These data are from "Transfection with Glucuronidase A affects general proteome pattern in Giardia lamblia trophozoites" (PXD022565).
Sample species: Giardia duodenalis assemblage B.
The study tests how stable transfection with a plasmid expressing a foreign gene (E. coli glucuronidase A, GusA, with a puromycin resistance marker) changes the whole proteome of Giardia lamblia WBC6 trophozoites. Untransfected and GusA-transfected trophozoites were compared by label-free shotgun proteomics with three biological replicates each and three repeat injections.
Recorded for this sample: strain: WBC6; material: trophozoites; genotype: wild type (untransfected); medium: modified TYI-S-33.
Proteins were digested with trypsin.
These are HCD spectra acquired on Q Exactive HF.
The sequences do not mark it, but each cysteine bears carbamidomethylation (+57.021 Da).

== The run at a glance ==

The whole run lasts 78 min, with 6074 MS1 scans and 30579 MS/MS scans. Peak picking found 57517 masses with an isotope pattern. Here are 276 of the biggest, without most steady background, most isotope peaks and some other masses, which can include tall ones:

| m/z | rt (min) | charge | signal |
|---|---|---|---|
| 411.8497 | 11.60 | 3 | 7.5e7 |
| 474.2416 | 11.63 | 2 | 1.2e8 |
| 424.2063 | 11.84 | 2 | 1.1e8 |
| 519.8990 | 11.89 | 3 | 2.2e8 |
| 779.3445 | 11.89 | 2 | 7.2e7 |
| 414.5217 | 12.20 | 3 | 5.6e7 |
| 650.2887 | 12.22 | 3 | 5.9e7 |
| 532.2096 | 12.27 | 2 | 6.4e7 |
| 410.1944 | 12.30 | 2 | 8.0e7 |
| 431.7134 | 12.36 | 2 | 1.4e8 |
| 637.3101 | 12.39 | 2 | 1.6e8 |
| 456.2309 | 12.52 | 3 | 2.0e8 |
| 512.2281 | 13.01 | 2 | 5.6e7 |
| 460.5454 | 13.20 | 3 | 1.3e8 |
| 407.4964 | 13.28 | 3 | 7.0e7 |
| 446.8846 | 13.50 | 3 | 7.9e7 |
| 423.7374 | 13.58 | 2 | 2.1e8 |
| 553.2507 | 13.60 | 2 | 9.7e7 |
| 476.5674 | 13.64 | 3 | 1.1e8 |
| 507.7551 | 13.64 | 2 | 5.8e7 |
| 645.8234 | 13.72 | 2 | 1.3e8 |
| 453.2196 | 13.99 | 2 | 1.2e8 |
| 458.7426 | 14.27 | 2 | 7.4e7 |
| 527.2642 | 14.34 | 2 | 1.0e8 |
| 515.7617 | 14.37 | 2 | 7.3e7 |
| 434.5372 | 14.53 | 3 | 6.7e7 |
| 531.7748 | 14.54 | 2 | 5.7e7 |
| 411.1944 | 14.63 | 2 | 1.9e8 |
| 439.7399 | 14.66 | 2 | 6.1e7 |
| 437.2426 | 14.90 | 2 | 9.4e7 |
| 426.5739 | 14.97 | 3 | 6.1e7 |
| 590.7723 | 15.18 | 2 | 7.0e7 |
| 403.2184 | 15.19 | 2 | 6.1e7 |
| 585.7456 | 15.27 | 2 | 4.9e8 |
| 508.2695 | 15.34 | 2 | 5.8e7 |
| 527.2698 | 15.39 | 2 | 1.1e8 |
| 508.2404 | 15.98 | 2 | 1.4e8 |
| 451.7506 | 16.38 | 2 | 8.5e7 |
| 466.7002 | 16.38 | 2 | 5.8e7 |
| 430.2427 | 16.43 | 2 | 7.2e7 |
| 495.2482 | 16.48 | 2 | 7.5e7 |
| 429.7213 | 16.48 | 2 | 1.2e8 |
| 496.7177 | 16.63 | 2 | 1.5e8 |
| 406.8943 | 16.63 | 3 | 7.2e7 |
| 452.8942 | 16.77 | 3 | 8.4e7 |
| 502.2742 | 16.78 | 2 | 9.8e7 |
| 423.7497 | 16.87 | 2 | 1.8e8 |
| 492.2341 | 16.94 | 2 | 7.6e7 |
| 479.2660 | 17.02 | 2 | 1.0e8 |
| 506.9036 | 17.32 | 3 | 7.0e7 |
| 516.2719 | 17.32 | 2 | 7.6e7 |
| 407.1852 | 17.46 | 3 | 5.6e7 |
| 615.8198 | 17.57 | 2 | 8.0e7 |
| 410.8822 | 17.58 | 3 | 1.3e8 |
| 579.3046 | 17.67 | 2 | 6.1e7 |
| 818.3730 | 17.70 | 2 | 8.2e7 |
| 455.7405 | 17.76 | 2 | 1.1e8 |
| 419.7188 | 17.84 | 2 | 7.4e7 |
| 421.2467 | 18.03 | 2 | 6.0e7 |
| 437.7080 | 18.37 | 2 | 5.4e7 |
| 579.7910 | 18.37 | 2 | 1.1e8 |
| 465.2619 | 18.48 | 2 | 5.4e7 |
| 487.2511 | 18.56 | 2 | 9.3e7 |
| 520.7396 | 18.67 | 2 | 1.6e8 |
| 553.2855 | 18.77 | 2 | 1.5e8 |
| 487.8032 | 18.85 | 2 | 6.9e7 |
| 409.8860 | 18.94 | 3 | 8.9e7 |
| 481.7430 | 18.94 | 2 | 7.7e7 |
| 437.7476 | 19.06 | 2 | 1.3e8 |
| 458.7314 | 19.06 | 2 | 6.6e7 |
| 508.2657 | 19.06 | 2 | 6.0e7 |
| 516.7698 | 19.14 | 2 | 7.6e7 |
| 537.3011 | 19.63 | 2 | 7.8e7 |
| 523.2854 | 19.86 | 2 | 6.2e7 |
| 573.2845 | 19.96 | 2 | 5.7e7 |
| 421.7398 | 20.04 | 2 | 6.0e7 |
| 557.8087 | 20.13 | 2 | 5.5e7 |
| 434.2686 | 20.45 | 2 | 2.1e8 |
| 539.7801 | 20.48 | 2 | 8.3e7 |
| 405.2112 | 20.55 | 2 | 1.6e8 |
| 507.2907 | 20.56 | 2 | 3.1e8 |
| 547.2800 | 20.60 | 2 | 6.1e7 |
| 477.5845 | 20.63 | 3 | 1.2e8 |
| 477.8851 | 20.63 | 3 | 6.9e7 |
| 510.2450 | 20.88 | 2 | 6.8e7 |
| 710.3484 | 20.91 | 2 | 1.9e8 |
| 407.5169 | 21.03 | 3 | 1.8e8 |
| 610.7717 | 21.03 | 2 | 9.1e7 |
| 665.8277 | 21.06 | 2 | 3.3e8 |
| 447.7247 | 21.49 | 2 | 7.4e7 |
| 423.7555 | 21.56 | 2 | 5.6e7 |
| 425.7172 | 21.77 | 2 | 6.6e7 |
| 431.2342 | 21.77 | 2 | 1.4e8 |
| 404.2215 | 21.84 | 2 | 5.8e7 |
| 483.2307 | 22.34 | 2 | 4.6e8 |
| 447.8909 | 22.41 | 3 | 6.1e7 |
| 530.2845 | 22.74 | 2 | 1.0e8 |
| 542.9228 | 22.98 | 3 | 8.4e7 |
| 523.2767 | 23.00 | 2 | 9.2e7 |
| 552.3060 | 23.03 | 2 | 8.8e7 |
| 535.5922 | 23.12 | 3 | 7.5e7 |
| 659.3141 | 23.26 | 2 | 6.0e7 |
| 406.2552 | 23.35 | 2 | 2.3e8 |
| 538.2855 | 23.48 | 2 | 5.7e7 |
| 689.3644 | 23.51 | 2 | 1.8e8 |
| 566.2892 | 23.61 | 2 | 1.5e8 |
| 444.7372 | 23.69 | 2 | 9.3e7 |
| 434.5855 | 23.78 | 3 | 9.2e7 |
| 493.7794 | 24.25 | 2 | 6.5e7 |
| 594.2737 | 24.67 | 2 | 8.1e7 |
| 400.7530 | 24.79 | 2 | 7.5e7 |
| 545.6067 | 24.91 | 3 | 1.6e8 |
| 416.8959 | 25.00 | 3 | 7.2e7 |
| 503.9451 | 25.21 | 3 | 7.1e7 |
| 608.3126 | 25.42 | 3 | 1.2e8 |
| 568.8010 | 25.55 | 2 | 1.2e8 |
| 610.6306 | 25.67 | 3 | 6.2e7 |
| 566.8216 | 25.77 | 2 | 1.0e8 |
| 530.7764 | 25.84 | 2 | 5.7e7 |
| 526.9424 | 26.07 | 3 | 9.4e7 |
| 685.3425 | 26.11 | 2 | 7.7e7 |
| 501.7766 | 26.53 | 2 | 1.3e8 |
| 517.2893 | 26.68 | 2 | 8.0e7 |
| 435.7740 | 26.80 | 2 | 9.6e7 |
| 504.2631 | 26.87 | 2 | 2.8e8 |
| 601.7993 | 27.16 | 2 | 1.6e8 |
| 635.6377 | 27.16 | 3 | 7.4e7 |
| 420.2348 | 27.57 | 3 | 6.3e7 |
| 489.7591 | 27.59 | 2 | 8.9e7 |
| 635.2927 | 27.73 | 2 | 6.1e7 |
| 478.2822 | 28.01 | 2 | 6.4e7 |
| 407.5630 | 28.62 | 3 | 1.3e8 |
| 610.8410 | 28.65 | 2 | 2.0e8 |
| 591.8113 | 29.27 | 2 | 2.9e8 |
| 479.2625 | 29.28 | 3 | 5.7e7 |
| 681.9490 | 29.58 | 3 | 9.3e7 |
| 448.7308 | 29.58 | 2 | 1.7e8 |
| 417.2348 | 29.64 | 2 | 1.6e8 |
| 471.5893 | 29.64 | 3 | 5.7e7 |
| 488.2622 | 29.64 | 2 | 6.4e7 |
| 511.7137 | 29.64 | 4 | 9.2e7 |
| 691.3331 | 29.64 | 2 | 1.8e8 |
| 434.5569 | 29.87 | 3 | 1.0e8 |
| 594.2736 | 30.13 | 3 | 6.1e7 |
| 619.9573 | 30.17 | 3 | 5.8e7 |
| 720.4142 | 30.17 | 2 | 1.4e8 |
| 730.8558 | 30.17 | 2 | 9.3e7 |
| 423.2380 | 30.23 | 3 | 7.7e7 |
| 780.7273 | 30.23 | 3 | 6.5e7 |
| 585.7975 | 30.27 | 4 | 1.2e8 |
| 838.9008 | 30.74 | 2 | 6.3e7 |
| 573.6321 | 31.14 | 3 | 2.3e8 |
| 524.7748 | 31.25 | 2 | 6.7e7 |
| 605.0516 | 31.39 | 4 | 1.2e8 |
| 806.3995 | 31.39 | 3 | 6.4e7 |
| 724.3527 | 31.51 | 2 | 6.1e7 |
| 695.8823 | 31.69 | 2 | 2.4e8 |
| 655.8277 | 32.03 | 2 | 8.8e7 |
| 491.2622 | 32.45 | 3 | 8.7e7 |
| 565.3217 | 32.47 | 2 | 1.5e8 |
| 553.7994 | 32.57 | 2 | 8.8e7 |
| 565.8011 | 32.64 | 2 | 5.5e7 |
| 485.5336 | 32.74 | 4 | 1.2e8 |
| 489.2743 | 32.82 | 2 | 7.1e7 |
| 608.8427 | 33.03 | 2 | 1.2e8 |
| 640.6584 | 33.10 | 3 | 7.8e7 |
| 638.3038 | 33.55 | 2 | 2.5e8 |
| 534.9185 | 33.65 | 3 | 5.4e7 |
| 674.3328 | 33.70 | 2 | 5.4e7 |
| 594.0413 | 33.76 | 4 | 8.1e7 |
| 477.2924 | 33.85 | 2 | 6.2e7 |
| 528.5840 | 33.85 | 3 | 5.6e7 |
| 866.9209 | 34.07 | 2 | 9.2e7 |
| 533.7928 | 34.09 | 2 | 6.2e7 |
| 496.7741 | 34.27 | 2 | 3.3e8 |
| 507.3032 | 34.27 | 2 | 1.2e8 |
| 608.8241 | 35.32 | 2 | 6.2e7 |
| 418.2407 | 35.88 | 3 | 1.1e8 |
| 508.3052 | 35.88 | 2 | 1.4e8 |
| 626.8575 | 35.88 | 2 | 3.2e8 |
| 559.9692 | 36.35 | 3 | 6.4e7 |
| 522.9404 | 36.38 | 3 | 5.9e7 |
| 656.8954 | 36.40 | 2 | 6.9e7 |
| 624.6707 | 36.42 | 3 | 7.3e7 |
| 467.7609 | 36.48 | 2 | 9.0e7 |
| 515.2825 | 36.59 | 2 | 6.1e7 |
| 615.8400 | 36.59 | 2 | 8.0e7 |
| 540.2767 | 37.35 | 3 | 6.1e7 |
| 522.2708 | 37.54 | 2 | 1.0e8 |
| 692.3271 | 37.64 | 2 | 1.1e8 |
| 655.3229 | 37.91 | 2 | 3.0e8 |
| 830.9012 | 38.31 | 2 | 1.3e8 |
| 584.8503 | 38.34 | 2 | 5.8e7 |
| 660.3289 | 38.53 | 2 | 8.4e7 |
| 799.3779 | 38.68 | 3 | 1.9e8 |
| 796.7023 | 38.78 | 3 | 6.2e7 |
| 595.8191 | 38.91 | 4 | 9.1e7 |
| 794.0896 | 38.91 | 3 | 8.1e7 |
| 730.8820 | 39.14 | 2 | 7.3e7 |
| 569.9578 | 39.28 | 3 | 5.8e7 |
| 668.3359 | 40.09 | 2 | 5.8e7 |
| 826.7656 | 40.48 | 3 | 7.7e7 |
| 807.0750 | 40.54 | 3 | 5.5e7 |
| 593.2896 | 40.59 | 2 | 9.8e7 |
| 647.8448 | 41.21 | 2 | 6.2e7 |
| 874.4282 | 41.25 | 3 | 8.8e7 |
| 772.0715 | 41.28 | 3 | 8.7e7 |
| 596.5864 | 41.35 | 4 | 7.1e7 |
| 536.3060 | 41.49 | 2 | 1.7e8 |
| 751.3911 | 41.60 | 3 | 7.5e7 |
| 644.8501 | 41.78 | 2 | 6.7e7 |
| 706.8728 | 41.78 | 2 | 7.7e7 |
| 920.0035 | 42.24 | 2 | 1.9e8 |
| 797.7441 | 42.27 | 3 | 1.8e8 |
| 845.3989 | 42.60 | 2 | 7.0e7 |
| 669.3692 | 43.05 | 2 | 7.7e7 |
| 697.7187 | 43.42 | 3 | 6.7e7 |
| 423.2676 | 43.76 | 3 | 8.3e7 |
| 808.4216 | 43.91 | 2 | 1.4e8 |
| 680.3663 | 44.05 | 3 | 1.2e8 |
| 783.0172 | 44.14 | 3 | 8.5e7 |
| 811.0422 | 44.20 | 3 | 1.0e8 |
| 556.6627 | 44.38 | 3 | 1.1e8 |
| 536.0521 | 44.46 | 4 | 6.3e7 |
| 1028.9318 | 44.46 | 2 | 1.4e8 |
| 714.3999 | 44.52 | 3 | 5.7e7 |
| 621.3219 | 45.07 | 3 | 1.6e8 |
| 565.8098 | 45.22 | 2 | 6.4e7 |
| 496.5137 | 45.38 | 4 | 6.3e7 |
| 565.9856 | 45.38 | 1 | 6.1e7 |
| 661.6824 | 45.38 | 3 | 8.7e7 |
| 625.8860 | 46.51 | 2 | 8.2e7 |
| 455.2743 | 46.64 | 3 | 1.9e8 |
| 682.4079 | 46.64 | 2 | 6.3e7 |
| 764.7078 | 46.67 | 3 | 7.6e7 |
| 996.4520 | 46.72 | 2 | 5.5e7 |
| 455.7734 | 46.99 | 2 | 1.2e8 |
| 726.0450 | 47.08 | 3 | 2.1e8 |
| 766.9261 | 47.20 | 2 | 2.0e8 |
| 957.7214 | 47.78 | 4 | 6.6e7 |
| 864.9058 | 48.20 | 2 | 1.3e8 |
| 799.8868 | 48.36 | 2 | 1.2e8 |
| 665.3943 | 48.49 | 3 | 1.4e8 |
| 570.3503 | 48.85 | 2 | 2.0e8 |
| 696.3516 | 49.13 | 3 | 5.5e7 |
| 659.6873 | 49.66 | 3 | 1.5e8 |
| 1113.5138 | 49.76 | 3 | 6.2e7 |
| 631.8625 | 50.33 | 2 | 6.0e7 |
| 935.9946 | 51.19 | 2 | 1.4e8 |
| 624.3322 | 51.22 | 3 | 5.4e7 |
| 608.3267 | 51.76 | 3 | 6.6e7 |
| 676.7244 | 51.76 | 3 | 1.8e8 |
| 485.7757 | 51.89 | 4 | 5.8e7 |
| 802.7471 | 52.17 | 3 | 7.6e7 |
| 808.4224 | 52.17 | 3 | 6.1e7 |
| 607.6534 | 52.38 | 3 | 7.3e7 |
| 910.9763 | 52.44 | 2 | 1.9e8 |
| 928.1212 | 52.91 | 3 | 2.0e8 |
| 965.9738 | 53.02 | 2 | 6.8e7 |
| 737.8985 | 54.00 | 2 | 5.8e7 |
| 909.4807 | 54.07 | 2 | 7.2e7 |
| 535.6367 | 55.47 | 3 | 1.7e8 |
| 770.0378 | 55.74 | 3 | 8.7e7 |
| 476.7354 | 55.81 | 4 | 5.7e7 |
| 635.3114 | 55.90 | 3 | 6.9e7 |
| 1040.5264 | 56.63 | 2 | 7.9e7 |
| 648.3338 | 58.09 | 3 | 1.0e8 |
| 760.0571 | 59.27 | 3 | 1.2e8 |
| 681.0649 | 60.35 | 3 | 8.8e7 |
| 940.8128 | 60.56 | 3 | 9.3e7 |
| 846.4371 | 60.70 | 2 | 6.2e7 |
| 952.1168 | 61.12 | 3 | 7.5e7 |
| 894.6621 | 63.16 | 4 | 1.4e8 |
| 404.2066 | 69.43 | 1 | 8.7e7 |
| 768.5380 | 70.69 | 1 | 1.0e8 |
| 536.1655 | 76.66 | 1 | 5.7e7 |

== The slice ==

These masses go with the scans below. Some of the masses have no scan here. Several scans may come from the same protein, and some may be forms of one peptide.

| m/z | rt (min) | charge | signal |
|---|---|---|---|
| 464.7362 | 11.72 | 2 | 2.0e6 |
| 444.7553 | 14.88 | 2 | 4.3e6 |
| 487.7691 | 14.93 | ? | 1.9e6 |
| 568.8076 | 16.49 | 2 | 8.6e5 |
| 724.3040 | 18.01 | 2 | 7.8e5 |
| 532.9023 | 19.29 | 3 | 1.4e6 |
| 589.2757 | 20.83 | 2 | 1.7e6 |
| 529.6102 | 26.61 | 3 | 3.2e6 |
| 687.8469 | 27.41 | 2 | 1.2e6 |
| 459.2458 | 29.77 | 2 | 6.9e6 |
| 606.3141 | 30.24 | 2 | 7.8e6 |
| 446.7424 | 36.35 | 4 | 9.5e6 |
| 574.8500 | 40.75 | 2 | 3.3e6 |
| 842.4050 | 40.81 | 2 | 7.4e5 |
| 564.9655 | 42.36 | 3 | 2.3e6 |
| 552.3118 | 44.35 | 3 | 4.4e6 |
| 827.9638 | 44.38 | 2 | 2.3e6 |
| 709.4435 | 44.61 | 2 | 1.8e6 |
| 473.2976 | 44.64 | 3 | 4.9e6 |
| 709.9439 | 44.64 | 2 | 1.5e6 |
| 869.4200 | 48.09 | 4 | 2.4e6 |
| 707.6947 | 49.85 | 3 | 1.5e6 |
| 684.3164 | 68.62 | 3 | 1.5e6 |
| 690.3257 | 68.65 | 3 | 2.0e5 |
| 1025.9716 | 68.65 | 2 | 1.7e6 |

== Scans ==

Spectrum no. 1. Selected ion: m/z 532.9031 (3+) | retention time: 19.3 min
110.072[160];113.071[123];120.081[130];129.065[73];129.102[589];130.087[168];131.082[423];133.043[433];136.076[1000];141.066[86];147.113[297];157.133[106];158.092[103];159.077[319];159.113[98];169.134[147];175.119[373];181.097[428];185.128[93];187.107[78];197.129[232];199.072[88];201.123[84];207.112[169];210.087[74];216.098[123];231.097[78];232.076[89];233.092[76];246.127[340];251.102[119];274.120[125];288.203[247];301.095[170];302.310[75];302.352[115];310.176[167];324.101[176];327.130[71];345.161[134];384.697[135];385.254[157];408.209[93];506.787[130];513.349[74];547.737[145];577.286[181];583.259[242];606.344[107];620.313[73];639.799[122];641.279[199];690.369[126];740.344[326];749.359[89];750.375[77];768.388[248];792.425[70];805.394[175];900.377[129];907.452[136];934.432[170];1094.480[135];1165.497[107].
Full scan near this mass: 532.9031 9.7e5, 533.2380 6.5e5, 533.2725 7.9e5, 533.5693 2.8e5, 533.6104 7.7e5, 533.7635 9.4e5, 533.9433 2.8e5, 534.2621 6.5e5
Possible identities: {"GTCLACEDINCRK": 0.99}
Labelled peaks: 129.102 is y_1-H2O; 130.087 is y_1-NH3; 131.082 is a_2; 133.043 is immonium C(cam); 141.066 is b_2-H2O; 147.113 is y_1; 159.077 is b_2; 301.095 is b_3-H2O; 547.737 is y_8^2+; 577.286 is y_4; 583.259 is y_9^2+; 639.799 is y_10^2+; 690.369 is y_5; 805.394 is y_6; 934.432 is y_7; 1094.480 is y_8; 1165.497 is y_9

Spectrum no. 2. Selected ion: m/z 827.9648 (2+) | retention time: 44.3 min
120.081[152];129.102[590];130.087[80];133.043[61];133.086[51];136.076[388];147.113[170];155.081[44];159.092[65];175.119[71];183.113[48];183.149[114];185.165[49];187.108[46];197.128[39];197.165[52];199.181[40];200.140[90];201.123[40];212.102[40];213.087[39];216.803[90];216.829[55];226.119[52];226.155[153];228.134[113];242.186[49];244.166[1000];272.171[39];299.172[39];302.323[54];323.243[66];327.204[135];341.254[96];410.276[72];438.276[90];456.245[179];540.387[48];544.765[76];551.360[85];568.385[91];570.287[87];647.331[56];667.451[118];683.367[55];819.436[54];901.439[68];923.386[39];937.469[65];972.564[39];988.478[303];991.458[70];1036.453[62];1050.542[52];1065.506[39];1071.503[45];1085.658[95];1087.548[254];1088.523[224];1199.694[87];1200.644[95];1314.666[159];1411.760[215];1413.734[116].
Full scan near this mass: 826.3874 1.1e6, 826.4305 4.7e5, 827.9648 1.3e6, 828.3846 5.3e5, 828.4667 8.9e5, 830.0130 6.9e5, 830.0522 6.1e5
Possible identities: {"KLVNLVSSMLNPDPK": 0.99}
Protein: non-specific serine/threonine protein kinase (QR46_1624, A0A132NWF2)
Labelled peaks: 129.102 is y_1-H2O; 130.087 is y_1-NH3; 147.113 is y_1; 187.108 is internal VS; 200.140 is internal NL-CO; 212.102 is internal NP; 213.087 is internal PD; 226.155 is y_2-H2O; 228.134 is internal NL; 242.186 is b_2; 244.166 is y_2; 323.243 is b_3-H2O; 327.204 is internal LVN; 341.254 is b_3; 438.276 is b_4-NH3; 456.245 is y_4; 540.387 is a_5; 551.360 is b_5-NH3; 568.385 is b_5; 570.287 is y_5; 667.451 is b_6; 683.367 is y_6; 819.436 is parent-NH3^2+; 901.439 is y_8; 972.564 is b_9; 988.478 is y_9; 1087.548 is y_10; 1199.694 is b_11; 1200.644 is y_11; 1314.666 is y_12; 1411.760 is b_13; 1413.734 is y_13

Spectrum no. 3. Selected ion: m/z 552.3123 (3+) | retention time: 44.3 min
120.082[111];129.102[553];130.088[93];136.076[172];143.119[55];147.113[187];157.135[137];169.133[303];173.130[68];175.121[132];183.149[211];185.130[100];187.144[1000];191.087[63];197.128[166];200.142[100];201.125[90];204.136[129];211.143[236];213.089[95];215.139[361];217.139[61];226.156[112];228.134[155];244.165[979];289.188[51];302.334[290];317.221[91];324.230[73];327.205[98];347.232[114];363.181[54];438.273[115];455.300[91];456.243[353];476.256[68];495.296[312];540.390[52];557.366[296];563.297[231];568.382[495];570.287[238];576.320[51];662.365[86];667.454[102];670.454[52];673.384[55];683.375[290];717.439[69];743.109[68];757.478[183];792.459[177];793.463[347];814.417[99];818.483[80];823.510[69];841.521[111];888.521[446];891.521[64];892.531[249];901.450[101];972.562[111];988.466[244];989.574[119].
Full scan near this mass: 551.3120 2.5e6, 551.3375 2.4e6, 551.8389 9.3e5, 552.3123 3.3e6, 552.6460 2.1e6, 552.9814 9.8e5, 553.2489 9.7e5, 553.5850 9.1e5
Same neutral mass as scan 2, at another charge and at about the same time. Recurring here: that scan's b_9, y_1, y_2, y_4, y_5, y_6, y_8 and y_9.
Possible identities: {"KLVNLVSSMLNPDPK": 0.99}
Protein: non-specific serine/threonine protein kinase (QR46_1624, A0A132NWF2)
Labelled peaks: 129.102 is y_1-H2O; 130.088 is y_1-NH3; 147.113 is y_1; 226.156 is y_2-H2O; 244.165 is y_2; 324.230 is b_3-NH3; 327.205 is internal LVN; 438.273 is b_4-NH3; 455.300 is b_4; 456.243 is y_4; 540.390 is a_5; 568.382 is b_5; 570.287 is y_5; 667.454 is b_6; 683.375 is y_6; 814.417 is y_7; 823.510 is b_8-H2O; 841.521 is b_8; 901.450 is y_8; 972.562 is b_9; 988.466 is y_9
Likely interfering peptide: TLMSLPIISK [z=2] - 215.139 is b_2; 347.232 is y_3; 557.366 is y_5; 670.454 is y_6; 888.521 is y_8

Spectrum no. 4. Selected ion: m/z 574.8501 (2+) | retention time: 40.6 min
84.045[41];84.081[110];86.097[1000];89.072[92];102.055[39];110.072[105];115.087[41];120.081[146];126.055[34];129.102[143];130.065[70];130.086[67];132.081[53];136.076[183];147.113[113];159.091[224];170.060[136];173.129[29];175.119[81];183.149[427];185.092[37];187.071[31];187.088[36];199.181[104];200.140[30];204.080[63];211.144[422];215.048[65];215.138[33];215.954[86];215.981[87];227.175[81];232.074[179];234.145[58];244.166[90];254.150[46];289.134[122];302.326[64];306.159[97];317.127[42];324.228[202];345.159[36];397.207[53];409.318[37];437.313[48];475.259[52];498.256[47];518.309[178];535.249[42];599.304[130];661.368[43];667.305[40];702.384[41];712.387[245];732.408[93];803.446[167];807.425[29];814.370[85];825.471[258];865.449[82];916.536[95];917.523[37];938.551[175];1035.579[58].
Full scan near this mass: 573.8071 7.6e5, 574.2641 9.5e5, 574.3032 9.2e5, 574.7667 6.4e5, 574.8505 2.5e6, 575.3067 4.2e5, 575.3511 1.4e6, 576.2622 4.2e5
Possible identities: {"LPLIITTYSK": 0.99}
Protein: non-specific serine/threonine protein kinase (QR46_1624, A0A132NWF2)
Labelled peaks: 84.081 is immonium K-NH3; 86.097 is immonium L/I; 129.102 is y_1-H2O; 130.086 is y_1-NH3; 136.076 is immonium Y; 147.113 is y_1; 183.149 is a_2; 199.181 is internal LI-CO; 211.144 is b_2; 215.138 is internal IT; 227.175 is internal LI; 234.145 is y_2; 324.228 is b_3; 397.207 is y_3; 409.318 is a_4; 437.313 is b_4; 498.256 is y_4; 518.309 is y_9^2+; 599.304 is y_5; 712.387 is y_6; 825.471 is y_7; 938.551 is y_8

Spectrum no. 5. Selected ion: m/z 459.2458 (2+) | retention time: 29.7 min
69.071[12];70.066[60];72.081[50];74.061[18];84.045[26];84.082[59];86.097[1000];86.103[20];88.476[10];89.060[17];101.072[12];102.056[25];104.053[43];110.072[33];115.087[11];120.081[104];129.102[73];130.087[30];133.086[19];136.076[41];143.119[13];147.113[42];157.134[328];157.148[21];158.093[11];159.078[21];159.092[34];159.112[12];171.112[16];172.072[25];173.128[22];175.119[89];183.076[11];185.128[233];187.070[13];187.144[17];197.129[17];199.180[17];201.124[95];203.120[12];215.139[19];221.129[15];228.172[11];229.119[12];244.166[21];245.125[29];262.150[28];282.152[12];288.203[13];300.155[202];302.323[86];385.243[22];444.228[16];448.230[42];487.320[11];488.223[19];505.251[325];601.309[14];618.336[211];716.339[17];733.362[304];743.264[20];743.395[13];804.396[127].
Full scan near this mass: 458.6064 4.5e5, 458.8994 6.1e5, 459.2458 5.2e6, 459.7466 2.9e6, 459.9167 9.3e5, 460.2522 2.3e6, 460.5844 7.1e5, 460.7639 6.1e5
Possible identities: {"LADIGWSR": 0.99}
Protein: non-specific serine/threonine protein kinase (QR46_1624, A0A132NWF2)
Labelled peaks: 86.097 is immonium L/I; 143.119 is internal IG-CO; 157.134 is a_2; 158.093 is y_1-NH3; 159.078 is internal AD-CO; 159.092 is immonium W; 171.112 is internal IG; 175.119 is y_1; 185.128 is b_2; 187.070 is internal AD; 201.124 is internal DI-CO; 229.119 is internal DI; 245.125 is y_2-NH3; 262.150 is y_2; 300.155 is b_3; 448.230 is y_3; 488.223 is y_4-NH3; 505.251 is y_4; 601.309 is y_5-NH3; 618.336 is y_5; 716.339 is y_6-NH3; 733.362 is y_6; 804.396 is y_7

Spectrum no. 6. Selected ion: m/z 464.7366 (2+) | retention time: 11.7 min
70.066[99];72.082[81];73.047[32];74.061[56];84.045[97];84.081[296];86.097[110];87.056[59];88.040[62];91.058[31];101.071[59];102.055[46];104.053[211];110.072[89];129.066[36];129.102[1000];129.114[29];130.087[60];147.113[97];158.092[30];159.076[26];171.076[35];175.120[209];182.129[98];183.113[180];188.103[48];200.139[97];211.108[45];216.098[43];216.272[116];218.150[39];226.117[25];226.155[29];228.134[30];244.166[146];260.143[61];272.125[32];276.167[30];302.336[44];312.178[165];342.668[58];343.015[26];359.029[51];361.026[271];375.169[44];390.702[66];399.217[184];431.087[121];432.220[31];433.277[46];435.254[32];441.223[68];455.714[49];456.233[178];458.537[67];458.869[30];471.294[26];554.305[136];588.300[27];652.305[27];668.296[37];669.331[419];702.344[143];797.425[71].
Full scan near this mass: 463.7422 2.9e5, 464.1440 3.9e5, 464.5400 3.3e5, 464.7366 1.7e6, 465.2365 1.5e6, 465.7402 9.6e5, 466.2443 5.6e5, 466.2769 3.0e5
Possible identities: {"MKDIEHR": 0.99}
Protein: non-specific serine/threonine protein kinase (QR46_1624, A0A132NWF2)
Labelled peaks: 84.045 is immonium E-H2O; 84.081 is immonium K-NH3; 86.097 is immonium L/I; 88.040 is immonium D; 102.055 is immonium E; 104.053 is immonium M; 110.072 is immonium H; 129.114 is immonium R; 158.092 is y_1-NH3; 175.120 is y_1; 260.143 is b_2; 312.178 is y_2; 375.169 is b_3; 390.702 is y_6-NH3^2+; 399.217 is y_6^2+; 441.223 is y_3; 554.305 is y_4; 652.305 is y_5-NH3; 669.331 is y_5; 797.425 is y_6

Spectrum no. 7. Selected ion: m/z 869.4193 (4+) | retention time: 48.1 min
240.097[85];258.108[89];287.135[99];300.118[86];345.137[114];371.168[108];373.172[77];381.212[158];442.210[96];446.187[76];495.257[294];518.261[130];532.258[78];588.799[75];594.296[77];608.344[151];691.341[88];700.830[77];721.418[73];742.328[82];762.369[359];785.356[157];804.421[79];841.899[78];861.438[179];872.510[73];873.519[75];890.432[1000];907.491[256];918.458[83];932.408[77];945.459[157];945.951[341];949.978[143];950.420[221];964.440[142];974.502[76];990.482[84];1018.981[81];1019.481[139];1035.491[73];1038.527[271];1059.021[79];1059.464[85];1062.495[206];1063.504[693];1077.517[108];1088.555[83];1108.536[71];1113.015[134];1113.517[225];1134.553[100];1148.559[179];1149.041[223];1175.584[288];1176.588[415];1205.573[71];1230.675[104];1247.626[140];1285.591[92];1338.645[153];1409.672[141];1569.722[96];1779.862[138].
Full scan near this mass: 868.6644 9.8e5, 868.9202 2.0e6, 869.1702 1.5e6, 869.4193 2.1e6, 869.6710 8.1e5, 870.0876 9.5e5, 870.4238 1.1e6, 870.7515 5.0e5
Possible identities: no peptide assigned

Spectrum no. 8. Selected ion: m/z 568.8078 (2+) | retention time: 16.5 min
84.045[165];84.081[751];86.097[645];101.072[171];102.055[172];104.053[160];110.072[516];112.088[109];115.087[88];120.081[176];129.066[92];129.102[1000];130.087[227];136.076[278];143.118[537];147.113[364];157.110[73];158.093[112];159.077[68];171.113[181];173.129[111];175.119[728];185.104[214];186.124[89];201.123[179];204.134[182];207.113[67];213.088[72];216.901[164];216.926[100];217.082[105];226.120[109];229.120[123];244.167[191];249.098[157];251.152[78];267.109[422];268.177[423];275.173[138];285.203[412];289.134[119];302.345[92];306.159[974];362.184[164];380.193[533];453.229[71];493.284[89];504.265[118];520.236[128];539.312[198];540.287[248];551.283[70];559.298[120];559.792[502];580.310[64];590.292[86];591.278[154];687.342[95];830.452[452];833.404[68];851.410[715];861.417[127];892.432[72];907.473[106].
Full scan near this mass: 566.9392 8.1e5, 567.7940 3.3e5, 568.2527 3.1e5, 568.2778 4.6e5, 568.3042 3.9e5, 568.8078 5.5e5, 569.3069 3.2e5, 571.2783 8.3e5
Possible identities: {"KRPTAFEMR with an M+1 precursor": 0.98}
Protein: non-specific serine/threonine protein kinase (QR46_1624, A0A132NWF2)
Labelled peaks: 84.045 is immonium E-H2O; 84.081 is immonium K-NH3; 102.055 is immonium E; 104.053 is immonium M; 112.088 is immonium R-NH3; 120.081 is immonium F; 157.110 is y_1-H2O; 158.093 is y_1-NH3; 175.119 is y_1; 268.177 is b_2-NH3; 285.203 is b_2; 289.134 is y_2-NH3; 306.159 is y_2; 559.298 is parent-H2O^2+; 559.792 is parent-NH3^2+; 830.452 is b_7; 833.404 is y_7-H2O; 851.410 is y_7

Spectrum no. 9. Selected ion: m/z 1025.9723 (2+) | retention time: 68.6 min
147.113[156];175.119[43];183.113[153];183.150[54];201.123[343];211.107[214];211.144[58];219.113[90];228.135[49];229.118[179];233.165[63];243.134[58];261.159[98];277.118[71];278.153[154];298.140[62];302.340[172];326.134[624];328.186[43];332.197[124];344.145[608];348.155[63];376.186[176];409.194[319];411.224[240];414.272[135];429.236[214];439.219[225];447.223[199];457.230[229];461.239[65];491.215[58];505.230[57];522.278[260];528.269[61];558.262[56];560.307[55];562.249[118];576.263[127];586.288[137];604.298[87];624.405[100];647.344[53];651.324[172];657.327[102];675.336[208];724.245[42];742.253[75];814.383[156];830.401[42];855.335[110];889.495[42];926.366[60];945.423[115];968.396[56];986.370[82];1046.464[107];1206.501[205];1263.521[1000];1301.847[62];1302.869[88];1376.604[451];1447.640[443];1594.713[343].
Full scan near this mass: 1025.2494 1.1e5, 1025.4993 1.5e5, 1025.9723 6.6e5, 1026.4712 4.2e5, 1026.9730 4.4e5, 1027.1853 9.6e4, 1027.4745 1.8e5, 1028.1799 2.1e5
Possible identities: {"EVDIFALGCTMYEIMMK": 0.99}
Protein: non-specific serine/threonine protein kinase (QR46_1624, A0A132NWF2)
Labelled peaks: 147.113 is y_1; 201.123 is a_2; 211.107 is b_2-H2O; 219.113 is internal FA; 229.118 is b_2; 233.165 is internal IF-CO; 243.134 is internal EI; 261.159 is internal IF; 278.153 is y_2; 326.134 is b_3-H2O; 328.186 is internal VDI; 332.197 is internal IFA; 344.145 is b_3; 376.186 is internal DIF; 409.194 is y_3; 429.236 is a_4; 439.219 is b_4-H2O; 447.223 is internal DIFA; 457.230 is b_4; 522.278 is y_4; 586.288 is b_5-H2O; 604.298 is b_5; 651.324 is y_5; 657.327 is b_6-H2O; 675.336 is b_6; 814.383 is y_6; 945.423 is y_7; 1046.464 is y_8; 1206.501 is y_9; 1263.521 is y_10; 1376.604 is y_11; 1447.640 is y_12; 1594.713 is y_13

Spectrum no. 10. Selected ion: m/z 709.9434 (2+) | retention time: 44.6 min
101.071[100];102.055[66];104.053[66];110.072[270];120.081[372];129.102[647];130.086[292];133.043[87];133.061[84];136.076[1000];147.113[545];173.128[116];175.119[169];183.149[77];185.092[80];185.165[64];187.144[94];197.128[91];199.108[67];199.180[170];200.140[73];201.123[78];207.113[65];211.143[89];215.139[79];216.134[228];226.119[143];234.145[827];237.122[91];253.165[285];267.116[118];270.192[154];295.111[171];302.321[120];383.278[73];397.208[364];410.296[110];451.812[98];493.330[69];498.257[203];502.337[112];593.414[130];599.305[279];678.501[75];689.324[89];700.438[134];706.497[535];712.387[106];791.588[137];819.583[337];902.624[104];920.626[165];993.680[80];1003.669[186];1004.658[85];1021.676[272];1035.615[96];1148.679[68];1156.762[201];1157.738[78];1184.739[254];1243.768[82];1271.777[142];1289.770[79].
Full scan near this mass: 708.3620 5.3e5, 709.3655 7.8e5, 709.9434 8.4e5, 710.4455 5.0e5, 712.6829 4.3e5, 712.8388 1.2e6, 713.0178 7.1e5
Possible identities: {"IRLPLIITTYSK with an M+1 precursor": 0.99}
Protein: non-specific serine/threonine protein kinase (QR46_1624, A0A132NWF2)
Labelled peaks: 129.102 is y_1-H2O; 130.086 is y_1-NH3; 136.076 is immonium Y; 147.113 is y_1; 183.149 is internal LP-CO; 187.144 is internal IT-CO; 197.128 is internal IT-H2O; 211.143 is internal LP; 215.139 is internal IT; 216.134 is y_2-H2O; 234.145 is y_2; 253.165 is b_2-NH3; 270.192 is b_2; 383.278 is b_3; 397.208 is y_3; 410.296 is b_7^2+; 451.812 is b_8-H2O^2+; 498.257 is y_4; 502.337 is b_9-H2O^2+; 593.414 is b_5; 599.305 is y_5; 678.501 is a_6; 700.438 is parent-H2O^2+; 706.497 is b_6; 712.387 is y_6; 791.588 is a_7; 819.583 is b_7; 902.624 is b_8-H2O; 920.626 is b_8; 993.680 is a_9; 1003.669 is b_9-H2O; 1004.658 is b_9-NH3; 1021.676 is b_9; 1035.615 is y_9; 1184.739 is b_10; 1271.777 is b_11

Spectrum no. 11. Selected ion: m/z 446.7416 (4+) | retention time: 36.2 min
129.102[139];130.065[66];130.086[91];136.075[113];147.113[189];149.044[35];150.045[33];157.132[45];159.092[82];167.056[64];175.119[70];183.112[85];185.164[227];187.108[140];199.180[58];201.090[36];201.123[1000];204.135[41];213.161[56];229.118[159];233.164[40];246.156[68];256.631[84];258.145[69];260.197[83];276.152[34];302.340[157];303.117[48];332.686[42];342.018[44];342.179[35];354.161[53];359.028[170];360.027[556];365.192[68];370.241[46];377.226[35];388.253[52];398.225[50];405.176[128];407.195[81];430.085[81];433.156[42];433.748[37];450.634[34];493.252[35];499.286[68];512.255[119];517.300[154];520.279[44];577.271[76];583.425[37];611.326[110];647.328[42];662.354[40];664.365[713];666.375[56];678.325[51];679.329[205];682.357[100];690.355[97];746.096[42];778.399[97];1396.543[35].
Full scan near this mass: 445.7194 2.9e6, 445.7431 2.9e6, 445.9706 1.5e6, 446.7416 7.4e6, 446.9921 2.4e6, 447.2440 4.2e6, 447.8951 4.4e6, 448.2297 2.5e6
Possible identities: {"LNHPDIVEALAVHEAR": 0.99}
Labelled peaks: 175.119 is y_1; 246.156 is y_2; 256.631 is y_4^2+; 365.192 is b_3; 398.225 is y_7^2+; 433.748 is y_8^2+; 512.255 is y_4; 577.271 is b_5; 611.326 is y_5; 682.357 is y_6; 690.355 is b_6

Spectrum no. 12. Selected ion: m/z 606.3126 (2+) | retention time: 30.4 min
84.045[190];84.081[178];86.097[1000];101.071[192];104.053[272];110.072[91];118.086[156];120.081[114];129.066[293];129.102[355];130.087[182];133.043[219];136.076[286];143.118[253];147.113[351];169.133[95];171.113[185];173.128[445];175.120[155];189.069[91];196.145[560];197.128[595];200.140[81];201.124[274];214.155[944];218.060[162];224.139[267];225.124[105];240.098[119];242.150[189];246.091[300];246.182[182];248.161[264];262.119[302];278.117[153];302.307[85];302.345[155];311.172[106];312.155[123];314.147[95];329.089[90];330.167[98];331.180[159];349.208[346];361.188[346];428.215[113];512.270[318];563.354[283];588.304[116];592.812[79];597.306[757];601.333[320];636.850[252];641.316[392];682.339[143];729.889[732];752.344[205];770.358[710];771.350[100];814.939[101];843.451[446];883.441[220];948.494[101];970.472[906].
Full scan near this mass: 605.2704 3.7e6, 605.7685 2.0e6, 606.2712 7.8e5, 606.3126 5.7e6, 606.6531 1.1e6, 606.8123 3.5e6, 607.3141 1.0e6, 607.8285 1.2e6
Possible identities: {"QISLEEYTTK": 0.99}
Protein: non-specific serine/threonine protein kinase (QR46_1624, A0A132NWF2)
Labelled peaks: 84.045 is immonium E-H2O; 84.081 is immonium K-NH3; 86.097 is immonium L/I; 101.071 is a_1; 129.102 is y_1-H2O; 130.087 is y_1-NH3; 136.076 is immonium Y; 147.113 is y_1; 173.128 is internal IS-CO; 201.124 is internal IS; 214.155 is a_2; 224.139 is b_2-H2O; 225.124 is b_2-NH3; 242.150 is b_2; 248.161 is y_2; 311.172 is b_3-H2O; 312.155 is b_3-NH3; 330.167 is internal SLE; 349.208 is y_3; 512.270 is y_4; 597.306 is parent-H2O^2+; 641.316 is y_5; 682.339 is b_6-H2O; 752.344 is y_6-H2O; 770.358 is y_6; 883.441 is y_7; 970.472 is y_8

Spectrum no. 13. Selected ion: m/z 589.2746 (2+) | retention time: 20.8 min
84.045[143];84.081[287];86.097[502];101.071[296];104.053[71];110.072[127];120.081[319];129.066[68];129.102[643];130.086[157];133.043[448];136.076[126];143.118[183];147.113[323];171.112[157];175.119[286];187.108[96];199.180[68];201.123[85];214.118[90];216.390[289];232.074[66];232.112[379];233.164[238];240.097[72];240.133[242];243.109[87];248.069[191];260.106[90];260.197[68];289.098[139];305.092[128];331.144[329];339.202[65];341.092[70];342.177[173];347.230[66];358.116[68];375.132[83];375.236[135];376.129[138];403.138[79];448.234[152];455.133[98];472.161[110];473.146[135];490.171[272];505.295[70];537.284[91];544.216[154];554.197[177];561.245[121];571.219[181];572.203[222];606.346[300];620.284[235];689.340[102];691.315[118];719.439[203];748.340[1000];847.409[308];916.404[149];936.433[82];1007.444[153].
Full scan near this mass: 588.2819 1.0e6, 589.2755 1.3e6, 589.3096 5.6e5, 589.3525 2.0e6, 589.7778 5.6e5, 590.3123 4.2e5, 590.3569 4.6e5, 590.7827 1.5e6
Possible identities: {"VACVGAGDCLR": 0.99}
Labelled peaks: 86.097 is immonium L/I; 133.043 is immonium C(cam); 143.118 is a_2; 171.112 is b_2; 175.119 is y_1; 331.144 is b_3; 448.234 is y_3; 620.284 is y_5; 691.315 is y_6; 748.340 is y_7; 847.409 is y_8; 1007.444 is y_9

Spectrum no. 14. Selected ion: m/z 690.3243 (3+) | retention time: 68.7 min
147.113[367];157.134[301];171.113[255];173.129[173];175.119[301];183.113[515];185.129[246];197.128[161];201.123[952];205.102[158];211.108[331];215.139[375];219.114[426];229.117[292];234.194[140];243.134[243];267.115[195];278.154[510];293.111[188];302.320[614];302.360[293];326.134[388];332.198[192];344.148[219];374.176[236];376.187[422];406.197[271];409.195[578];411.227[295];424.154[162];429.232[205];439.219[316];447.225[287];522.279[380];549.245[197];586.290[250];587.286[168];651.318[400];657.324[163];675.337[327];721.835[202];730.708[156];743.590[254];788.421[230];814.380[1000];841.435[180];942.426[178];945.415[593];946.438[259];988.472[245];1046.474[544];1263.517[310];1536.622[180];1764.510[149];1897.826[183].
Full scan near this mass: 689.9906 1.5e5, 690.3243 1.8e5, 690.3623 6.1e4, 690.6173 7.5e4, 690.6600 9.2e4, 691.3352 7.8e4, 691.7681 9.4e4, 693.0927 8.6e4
Possible identities: {"EVDIFALGCTM(+15.99)YEIMMK with an M+2 precursor": 0.90}
Protein: non-specific serine/threonine protein kinase (QR46_1624, A0A132NWF2)
Labelled peaks: 147.113 is y_1; 157.134 is internal AL-CO; 171.113 is internal LG; 185.129 is internal AL; 201.123 is a_2; 205.102 is y_3^2+; 211.108 is b_2-H2O; 215.139 is internal EI-CO; 219.114 is internal FA; 229.117 is b_2; 243.134 is internal EI; 278.154 is y_2; 293.111 is internal YE; 326.134 is b_3-H2O; 332.198 is internal IFA; 344.148 is b_3; 374.176 is internal EIM; 376.187 is internal DIF; 406.197 is internal YEI; 409.195 is y_3; 439.219 is b_4-H2O; 447.225 is internal DIFA; 522.279 is y_4; 586.290 is b_5-H2O; 651.318 is y_5; 657.324 is b_6-H2O; 675.337 is b_6; 788.421 is b_7; 814.380 is y_6

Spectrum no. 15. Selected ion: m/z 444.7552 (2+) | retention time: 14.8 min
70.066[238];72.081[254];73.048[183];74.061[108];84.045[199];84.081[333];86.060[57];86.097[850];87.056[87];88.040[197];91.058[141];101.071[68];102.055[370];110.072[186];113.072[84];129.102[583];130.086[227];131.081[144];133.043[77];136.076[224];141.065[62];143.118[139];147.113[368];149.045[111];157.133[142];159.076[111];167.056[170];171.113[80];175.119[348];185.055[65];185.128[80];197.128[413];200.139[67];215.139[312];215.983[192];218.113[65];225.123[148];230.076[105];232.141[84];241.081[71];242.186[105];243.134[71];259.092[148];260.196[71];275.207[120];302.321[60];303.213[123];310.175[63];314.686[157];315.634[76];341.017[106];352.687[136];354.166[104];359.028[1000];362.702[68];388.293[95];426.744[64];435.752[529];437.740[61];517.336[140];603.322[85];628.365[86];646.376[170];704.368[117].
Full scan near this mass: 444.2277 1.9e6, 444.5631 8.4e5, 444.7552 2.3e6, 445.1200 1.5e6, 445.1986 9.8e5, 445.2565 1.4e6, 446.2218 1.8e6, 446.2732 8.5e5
Possible identities: {"ELEELKK": 0.99}
Labelled peaks: 84.045 is immonium E-H2O; 84.081 is immonium K-NH3; 86.097 is immonium L/I; 102.055 is a_1; 129.102 is y_1-H2O; 130.086 is y_1-NH3; 147.113 is y_1; 215.139 is a_2; 225.123 is b_2-H2O; 243.134 is b_2; 275.207 is y_2; 314.686 is y_5-H2O^2+; 354.166 is b_3-H2O; 388.293 is y_3; 435.752 is parent-H2O^2+; 517.336 is y_4; 628.365 is y_5-H2O; 646.376 is y_5

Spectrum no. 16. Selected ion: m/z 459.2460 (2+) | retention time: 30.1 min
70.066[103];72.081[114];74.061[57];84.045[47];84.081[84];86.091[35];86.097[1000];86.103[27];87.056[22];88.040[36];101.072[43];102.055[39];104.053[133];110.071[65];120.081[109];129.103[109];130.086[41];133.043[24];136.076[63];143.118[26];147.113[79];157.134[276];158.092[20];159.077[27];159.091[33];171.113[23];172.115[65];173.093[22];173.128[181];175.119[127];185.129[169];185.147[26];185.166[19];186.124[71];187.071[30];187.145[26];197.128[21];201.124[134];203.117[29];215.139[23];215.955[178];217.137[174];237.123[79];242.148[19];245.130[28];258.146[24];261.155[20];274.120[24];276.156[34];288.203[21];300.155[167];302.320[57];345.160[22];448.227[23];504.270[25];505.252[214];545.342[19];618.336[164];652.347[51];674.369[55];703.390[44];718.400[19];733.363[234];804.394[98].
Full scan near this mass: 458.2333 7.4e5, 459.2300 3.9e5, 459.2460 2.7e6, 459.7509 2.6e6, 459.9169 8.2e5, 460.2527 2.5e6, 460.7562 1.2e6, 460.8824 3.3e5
Same precursor as scan 5 and at about the same time. Recurring here: that scan's b_2, b_3, y_1, y_3, y_4, y_5, y_6 and y_7.
Possible identities: {"LADIGWSR": 0.99}
Protein: non-specific serine/threonine protein kinase (QR46_1624, A0A132NWF2)
Labelled peaks: 86.097 is immonium L/I; 88.040 is immonium D; 143.118 is internal IG-CO; 157.134 is a_2; 158.092 is y_1-NH3; 159.077 is internal AD-CO; 159.091 is immonium W; 171.113 is internal IG; 175.119 is y_1; 185.129 is b_2; 187.071 is internal AD; 274.120 is internal WS; 300.155 is b_3; 448.227 is y_3; 505.252 is y_4; 618.336 is y_5; 733.363 is y_6; 804.394 is y_7

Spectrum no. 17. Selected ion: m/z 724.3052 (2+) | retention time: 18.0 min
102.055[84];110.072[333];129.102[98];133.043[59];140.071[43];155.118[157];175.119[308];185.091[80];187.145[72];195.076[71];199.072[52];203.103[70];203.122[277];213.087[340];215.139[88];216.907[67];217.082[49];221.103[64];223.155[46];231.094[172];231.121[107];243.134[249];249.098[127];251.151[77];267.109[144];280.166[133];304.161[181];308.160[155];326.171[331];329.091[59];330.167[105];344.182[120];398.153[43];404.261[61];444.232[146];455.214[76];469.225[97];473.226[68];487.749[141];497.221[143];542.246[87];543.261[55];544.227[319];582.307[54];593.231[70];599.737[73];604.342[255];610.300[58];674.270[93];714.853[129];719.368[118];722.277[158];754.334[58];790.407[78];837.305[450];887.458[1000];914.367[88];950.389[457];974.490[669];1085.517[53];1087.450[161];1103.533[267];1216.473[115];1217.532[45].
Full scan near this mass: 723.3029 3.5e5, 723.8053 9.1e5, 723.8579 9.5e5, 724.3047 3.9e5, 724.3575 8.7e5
Possible identities: {"VMEHLDECEER with an M+1 precursor": 0.99}
Labelled peaks: 102.055 is immonium E; 110.072 is immonium H; 133.043 is immonium C(cam); 175.119 is y_1; 203.122 is a_2; 304.161 is y_2; 469.225 is a_4; 497.221 is b_4; 544.227 is y_8^2+; 582.307 is a_5; 593.231 is y_4; 599.737 is y_9-H2O^2+; 610.300 is b_5; 674.270 is y_10^2+; 722.277 is y_5; 837.305 is y_6; 950.389 is y_7; 1087.450 is y_8

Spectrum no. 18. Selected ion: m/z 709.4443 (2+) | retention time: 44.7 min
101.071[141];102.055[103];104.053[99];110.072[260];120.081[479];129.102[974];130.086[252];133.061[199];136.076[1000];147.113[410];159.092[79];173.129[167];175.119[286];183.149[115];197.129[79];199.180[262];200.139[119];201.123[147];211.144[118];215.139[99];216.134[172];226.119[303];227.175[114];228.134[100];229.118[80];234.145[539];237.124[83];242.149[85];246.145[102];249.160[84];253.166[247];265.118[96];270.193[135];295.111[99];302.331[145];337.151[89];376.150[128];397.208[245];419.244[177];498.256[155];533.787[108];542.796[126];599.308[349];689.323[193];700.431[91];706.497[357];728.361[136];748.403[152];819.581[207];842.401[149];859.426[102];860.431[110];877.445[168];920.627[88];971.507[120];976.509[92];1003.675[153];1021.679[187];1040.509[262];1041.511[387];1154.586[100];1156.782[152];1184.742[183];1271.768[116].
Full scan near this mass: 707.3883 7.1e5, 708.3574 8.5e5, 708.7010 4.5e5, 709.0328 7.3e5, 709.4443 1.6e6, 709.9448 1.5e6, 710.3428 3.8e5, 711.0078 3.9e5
Against scan 4, the neutral mass is about 269.19 Da heavier. Recurring here: scan 4's y_1, y_2, y_3, y_4 and y_5. Moved by the same mass: that scan's b_4 to 706.497 (b_6 here).
Possible identities: {"IRLPLIITTYSK": 0.99}
Protein: non-specific serine/threonine protein kinase (QR46_1624, A0A132NWF2)
Labelled peaks: 129.102 is y_1-H2O; 130.086 is y_1-NH3; 136.076 is immonium Y; 147.113 is y_1; 216.134 is y_2-H2O; 234.145 is y_2; 253.166 is b_2-NH3; 270.193 is b_2; 397.208 is y_3; 498.256 is y_4; 599.308 is y_5; 700.431 is parent-H2O^2+; 706.497 is b_6; 819.581 is b_7; 920.627 is b_8; 1003.675 is b_9-H2O; 1021.679 is b_9; 1184.742 is b_10; 1271.768 is b_11
Likely interfering peptide: LRDVDENKLYETIDMLR [z=3] - 175.119 is y_1; 419.244 is y_3; 728.361 is b_6; 748.403 is y_6; 842.401 is b_7; 877.445 is y_7; 1040.509 is y_8

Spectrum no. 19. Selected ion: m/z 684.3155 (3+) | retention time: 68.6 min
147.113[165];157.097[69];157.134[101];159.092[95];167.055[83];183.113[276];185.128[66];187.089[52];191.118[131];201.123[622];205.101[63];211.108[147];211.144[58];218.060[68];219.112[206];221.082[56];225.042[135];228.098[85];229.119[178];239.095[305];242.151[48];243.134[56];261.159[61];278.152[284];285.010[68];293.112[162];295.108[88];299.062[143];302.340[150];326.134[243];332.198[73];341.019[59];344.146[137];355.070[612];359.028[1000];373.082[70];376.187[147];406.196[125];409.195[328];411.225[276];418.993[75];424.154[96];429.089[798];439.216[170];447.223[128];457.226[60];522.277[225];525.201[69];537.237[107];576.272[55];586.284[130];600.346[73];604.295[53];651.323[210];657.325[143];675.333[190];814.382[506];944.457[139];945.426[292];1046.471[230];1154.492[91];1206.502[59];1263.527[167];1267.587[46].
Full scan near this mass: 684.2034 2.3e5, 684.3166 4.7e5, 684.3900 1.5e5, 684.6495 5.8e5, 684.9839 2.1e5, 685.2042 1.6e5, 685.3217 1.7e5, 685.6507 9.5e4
Same neutral mass as scan 9, at another charge and at about the same time. Recurring here: scan 9's y_3, y_4, y_5, y_6, y_7, y_8, y_9 and y_10.
Possible identities: {"EVDIFALGCTMYEIMMK": 0.99}
Protein: non-specific serine/threonine protein kinase (QR46_1624, A0A132NWF2)
Labelled peaks: 147.113 is y_1; 157.134 is internal AL-CO; 185.128 is internal AL; 191.118 is internal FA-CO; 201.123 is a_2; 205.101 is y_3^2+; 211.108 is b_2-H2O; 218.060 is internal GC; 219.112 is internal FA; 229.119 is b_2; 242.151 is internal ALG; 243.134 is internal EI; 261.159 is internal IF; 278.152 is y_2; 293.112 is internal YE; 326.134 is b_3-H2O; 332.198 is internal IFA; 344.146 is b_3; 376.187 is internal DIF; 406.196 is internal YEI; 409.195 is y_3; 424.154 is internal MYE; 439.216 is b_4-H2O; 447.223 is internal DIFA; 457.226 is b_4; 522.277 is y_4; 525.201 is internal TMYE; 537.237 is internal MYEI; 586.284 is b_5-H2O; 604.295 is b_5; 651.323 is y_5; 657.325 is b_6-H2O; 675.333 is b_6; 814.382 is y_6; 945.426 is y_7; 1046.471 is y_8; 1206.502 is y_9; 1263.527 is y_10

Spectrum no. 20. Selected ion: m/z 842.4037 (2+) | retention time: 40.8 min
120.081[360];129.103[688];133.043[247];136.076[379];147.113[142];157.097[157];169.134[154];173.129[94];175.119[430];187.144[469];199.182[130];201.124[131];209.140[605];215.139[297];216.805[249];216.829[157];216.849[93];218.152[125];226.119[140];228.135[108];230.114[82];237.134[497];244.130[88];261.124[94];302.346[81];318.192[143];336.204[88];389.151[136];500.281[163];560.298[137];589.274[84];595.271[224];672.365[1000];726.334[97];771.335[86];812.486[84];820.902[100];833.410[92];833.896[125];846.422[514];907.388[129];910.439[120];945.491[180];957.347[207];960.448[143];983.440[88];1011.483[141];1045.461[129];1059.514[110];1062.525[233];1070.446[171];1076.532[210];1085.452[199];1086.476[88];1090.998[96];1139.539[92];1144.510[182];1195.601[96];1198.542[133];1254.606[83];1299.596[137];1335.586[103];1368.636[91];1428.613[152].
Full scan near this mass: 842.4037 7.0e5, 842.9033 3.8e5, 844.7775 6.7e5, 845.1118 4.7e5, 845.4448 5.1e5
Possible identities: {"ADKNGWTALMYAADR with an M+1 precursor": 0.75, "anything else": 0.25}
Labelled peaks: 136.076 is immonium Y; 175.119 is y_1; 726.334 is y_6; 910.439 is y_8; 1011.483 is y_9; 1254.606 is y_11; 1368.636 is y_12

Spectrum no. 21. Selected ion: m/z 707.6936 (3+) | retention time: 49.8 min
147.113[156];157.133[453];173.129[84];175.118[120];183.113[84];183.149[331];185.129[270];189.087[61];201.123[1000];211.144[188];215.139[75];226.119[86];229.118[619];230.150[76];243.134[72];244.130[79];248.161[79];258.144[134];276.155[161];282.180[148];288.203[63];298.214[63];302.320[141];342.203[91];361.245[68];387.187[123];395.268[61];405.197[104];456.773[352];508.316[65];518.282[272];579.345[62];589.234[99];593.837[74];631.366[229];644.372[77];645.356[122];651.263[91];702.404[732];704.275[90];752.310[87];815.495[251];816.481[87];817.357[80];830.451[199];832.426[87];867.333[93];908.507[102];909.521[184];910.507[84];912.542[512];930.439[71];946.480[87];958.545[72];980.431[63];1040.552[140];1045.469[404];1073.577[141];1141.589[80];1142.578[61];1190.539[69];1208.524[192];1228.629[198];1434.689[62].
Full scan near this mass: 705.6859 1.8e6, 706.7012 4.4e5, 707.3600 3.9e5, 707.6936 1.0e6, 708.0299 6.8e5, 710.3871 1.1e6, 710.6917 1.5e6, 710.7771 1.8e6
Possible identities: {"DLLDTKEDDYPIAILEEK with an M+1 precursor": 0.99}
Labelled peaks: 147.113 is y_1; 157.133 is internal IA-CO; 183.149 is internal PI-CO; 185.129 is internal IA; 201.123 is a_2; 211.144 is internal PI; 215.139 is internal LE-CO; 229.118 is b_2; 230.150 is internal TK; 243.134 is internal LE; 258.144 is y_2-H2O; 276.155 is y_2; 282.180 is internal PIA; 298.214 is internal IAI; 342.203 is b_3; 387.187 is y_3-H2O; 395.268 is internal PIAI; 405.197 is y_3; 456.773 is y_8^2+; 518.282 is y_4; 631.366 is y_5; 702.404 is y_6; 815.495 is y_7; 832.426 is y_14^2+; 912.542 is y_8; 930.439 is b_8; 946.480 is y_16^2+; 1045.469 is b_9; 1208.524 is b_10; 1434.689 is y_12

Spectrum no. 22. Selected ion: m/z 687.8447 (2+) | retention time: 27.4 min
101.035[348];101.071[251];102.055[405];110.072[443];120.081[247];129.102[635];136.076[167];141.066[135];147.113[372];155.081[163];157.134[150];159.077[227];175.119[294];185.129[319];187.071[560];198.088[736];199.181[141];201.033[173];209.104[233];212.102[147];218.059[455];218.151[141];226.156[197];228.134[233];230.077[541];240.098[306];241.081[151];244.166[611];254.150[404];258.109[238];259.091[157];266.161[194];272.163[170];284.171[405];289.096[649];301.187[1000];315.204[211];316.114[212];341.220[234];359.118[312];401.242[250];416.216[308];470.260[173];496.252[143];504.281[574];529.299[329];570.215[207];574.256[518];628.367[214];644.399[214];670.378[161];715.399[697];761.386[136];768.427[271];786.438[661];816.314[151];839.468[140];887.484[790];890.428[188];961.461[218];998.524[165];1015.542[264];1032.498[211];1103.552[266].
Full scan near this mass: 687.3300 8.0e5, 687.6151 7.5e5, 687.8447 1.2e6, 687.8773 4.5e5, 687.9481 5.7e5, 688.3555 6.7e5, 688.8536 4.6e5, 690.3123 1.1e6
Possible identities: {"GTIAAAEAADPYPK": 0.90}
Labelled peaks: 102.055 is immonium E; 129.102 is y_1-H2O; 136.076 is immonium Y; 141.066 is b_2-H2O; 147.113 is y_1; 159.077 is b_2; 226.156 is y_2-H2O; 244.166 is y_2; 254.150 is b_3-H2O; 272.163 is b_3; 504.281 is y_4; 761.386 is y_7; 890.428 is y_8; 961.461 is y_9; 1032.498 is y_10; 1103.552 is y_11

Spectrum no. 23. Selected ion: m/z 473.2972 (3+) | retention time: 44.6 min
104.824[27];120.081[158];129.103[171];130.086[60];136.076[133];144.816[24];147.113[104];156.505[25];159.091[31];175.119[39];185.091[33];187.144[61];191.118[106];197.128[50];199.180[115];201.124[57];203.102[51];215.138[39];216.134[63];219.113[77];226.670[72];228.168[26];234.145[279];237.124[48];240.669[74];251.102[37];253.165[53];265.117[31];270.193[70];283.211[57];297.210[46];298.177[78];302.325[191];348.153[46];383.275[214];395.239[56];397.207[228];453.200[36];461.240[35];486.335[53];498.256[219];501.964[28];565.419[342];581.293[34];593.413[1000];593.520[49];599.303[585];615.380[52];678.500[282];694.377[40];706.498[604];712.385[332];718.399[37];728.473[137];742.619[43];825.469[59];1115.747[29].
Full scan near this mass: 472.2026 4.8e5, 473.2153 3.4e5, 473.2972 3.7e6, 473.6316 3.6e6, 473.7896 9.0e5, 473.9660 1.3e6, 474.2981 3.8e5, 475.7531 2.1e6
Same neutral mass as scan 18, at another charge and at about the same time. The peaks in common include scan 18's b_2, b_6, y_1, y_2, y_3, y_4 and y_5.
Possible identities: {"IRLPLIITTYSK": 0.99}
Protein: non-specific serine/threonine protein kinase (QR46_1624, A0A132NWF2)
Labelled peaks: 129.103 is y_1-H2O; 130.086 is y_1-NH3; 136.076 is immonium Y; 147.113 is y_1; 185.091 is internal TT-H2O; 187.144 is internal IT-CO; 197.128 is internal IT-H2O; 203.102 is internal TT; 215.138 is internal IT; 216.134 is y_2-H2O; 234.145 is y_2; 237.124 is internal TY-CO; 240.669 is b_4^2+; 251.102 is internal YS; 253.165 is b_2-NH3; 265.117 is internal TY; 270.193 is b_2; 297.210 is b_5^2+; 383.275 is b_3; 397.207 is y_3; 453.200 is internal TTYS; 498.256 is y_4; 565.419 is a_5; 581.293 is y_5-H2O; 593.413 is b_5; 599.303 is y_5; 678.500 is a_6; 694.377 is y_6-H2O; 706.498 is b_6; 712.385 is y_6; 825.469 is y_7

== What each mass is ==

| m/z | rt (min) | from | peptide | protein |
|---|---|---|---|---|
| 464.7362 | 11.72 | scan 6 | MKDIEHR | non-specific serine/threonine protein kinase (A0A132NWF2) |
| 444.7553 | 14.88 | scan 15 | ELEELKK | - |
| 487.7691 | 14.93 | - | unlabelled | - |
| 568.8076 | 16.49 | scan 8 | KRPTAFEMR with an M+1 precursor | non-specific serine/threonine protein kinase (A0A132NWF2) |
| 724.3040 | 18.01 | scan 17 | VMEHLDECEER with an M+1 precursor | - |
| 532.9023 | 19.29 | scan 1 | GTCLACEDINCRK | - |
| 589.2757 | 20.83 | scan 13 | VACVGAGDCLR | - |
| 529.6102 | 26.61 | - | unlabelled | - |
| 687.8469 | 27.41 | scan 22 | GTIAAAEAADPYPK | - |
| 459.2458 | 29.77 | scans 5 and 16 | LADIGWSR | non-specific serine/threonine protein kinase (A0A132NWF2) |
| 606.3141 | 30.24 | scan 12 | QISLEEYTTK | non-specific serine/threonine protein kinase (A0A132NWF2) |
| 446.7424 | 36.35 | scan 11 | LNHPDIVEALAVHEAR | - |
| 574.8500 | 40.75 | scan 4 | LPLIITTYSK | non-specific serine/threonine protein kinase (A0A132NWF2) |
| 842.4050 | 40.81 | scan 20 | ADKNGWTALMYAADR with an M+1 precursor (uncertain) | - |
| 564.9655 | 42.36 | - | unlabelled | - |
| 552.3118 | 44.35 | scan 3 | KLVNLVSSMLNPDPK | non-specific serine/threonine protein kinase (A0A132NWF2) |
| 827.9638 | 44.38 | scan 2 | KLVNLVSSMLNPDPK | non-specific serine/threonine protein kinase (A0A132NWF2) |
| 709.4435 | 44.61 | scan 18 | IRLPLIITTYSK | non-specific serine/threonine protein kinase (A0A132NWF2) |
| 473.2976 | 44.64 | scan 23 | IRLPLIITTYSK | non-specific serine/threonine protein kinase (A0A132NWF2) |
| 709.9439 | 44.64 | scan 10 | IRLPLIITTYSK with an M+1 precursor | non-specific serine/threonine protein kinase (A0A132NWF2) |
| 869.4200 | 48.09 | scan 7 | unlabelled | - |
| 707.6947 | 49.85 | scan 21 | DLLDTKEDDYPIAILEEK with an M+1 precursor | - |
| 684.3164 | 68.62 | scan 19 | EVDIFALGCTMYEIMMK | non-specific serine/threonine protein kinase (A0A132NWF2) |
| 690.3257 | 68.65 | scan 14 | EVDIFALGCTM(+15.99)YEIMMK with an M+2 precursor | non-specific serine/threonine protein kinase (A0A132NWF2) |
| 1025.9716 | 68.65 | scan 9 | EVDIFALGCTMYEIMMK | non-specific serine/threonine protein kinase (A0A132NWF2) |

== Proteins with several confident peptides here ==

- Scans 2, 3, 4, 5, 6, 8, 9, 10, 12, 14, 16, 18, 19 and 23: 8 peptides of non-specific serine/threonine protein kinase (QR46_1624, A0A132NWF2). These scans cover residues 103-112, 197-203, 228-235, 267-283 and 301-336 of its 351 residues.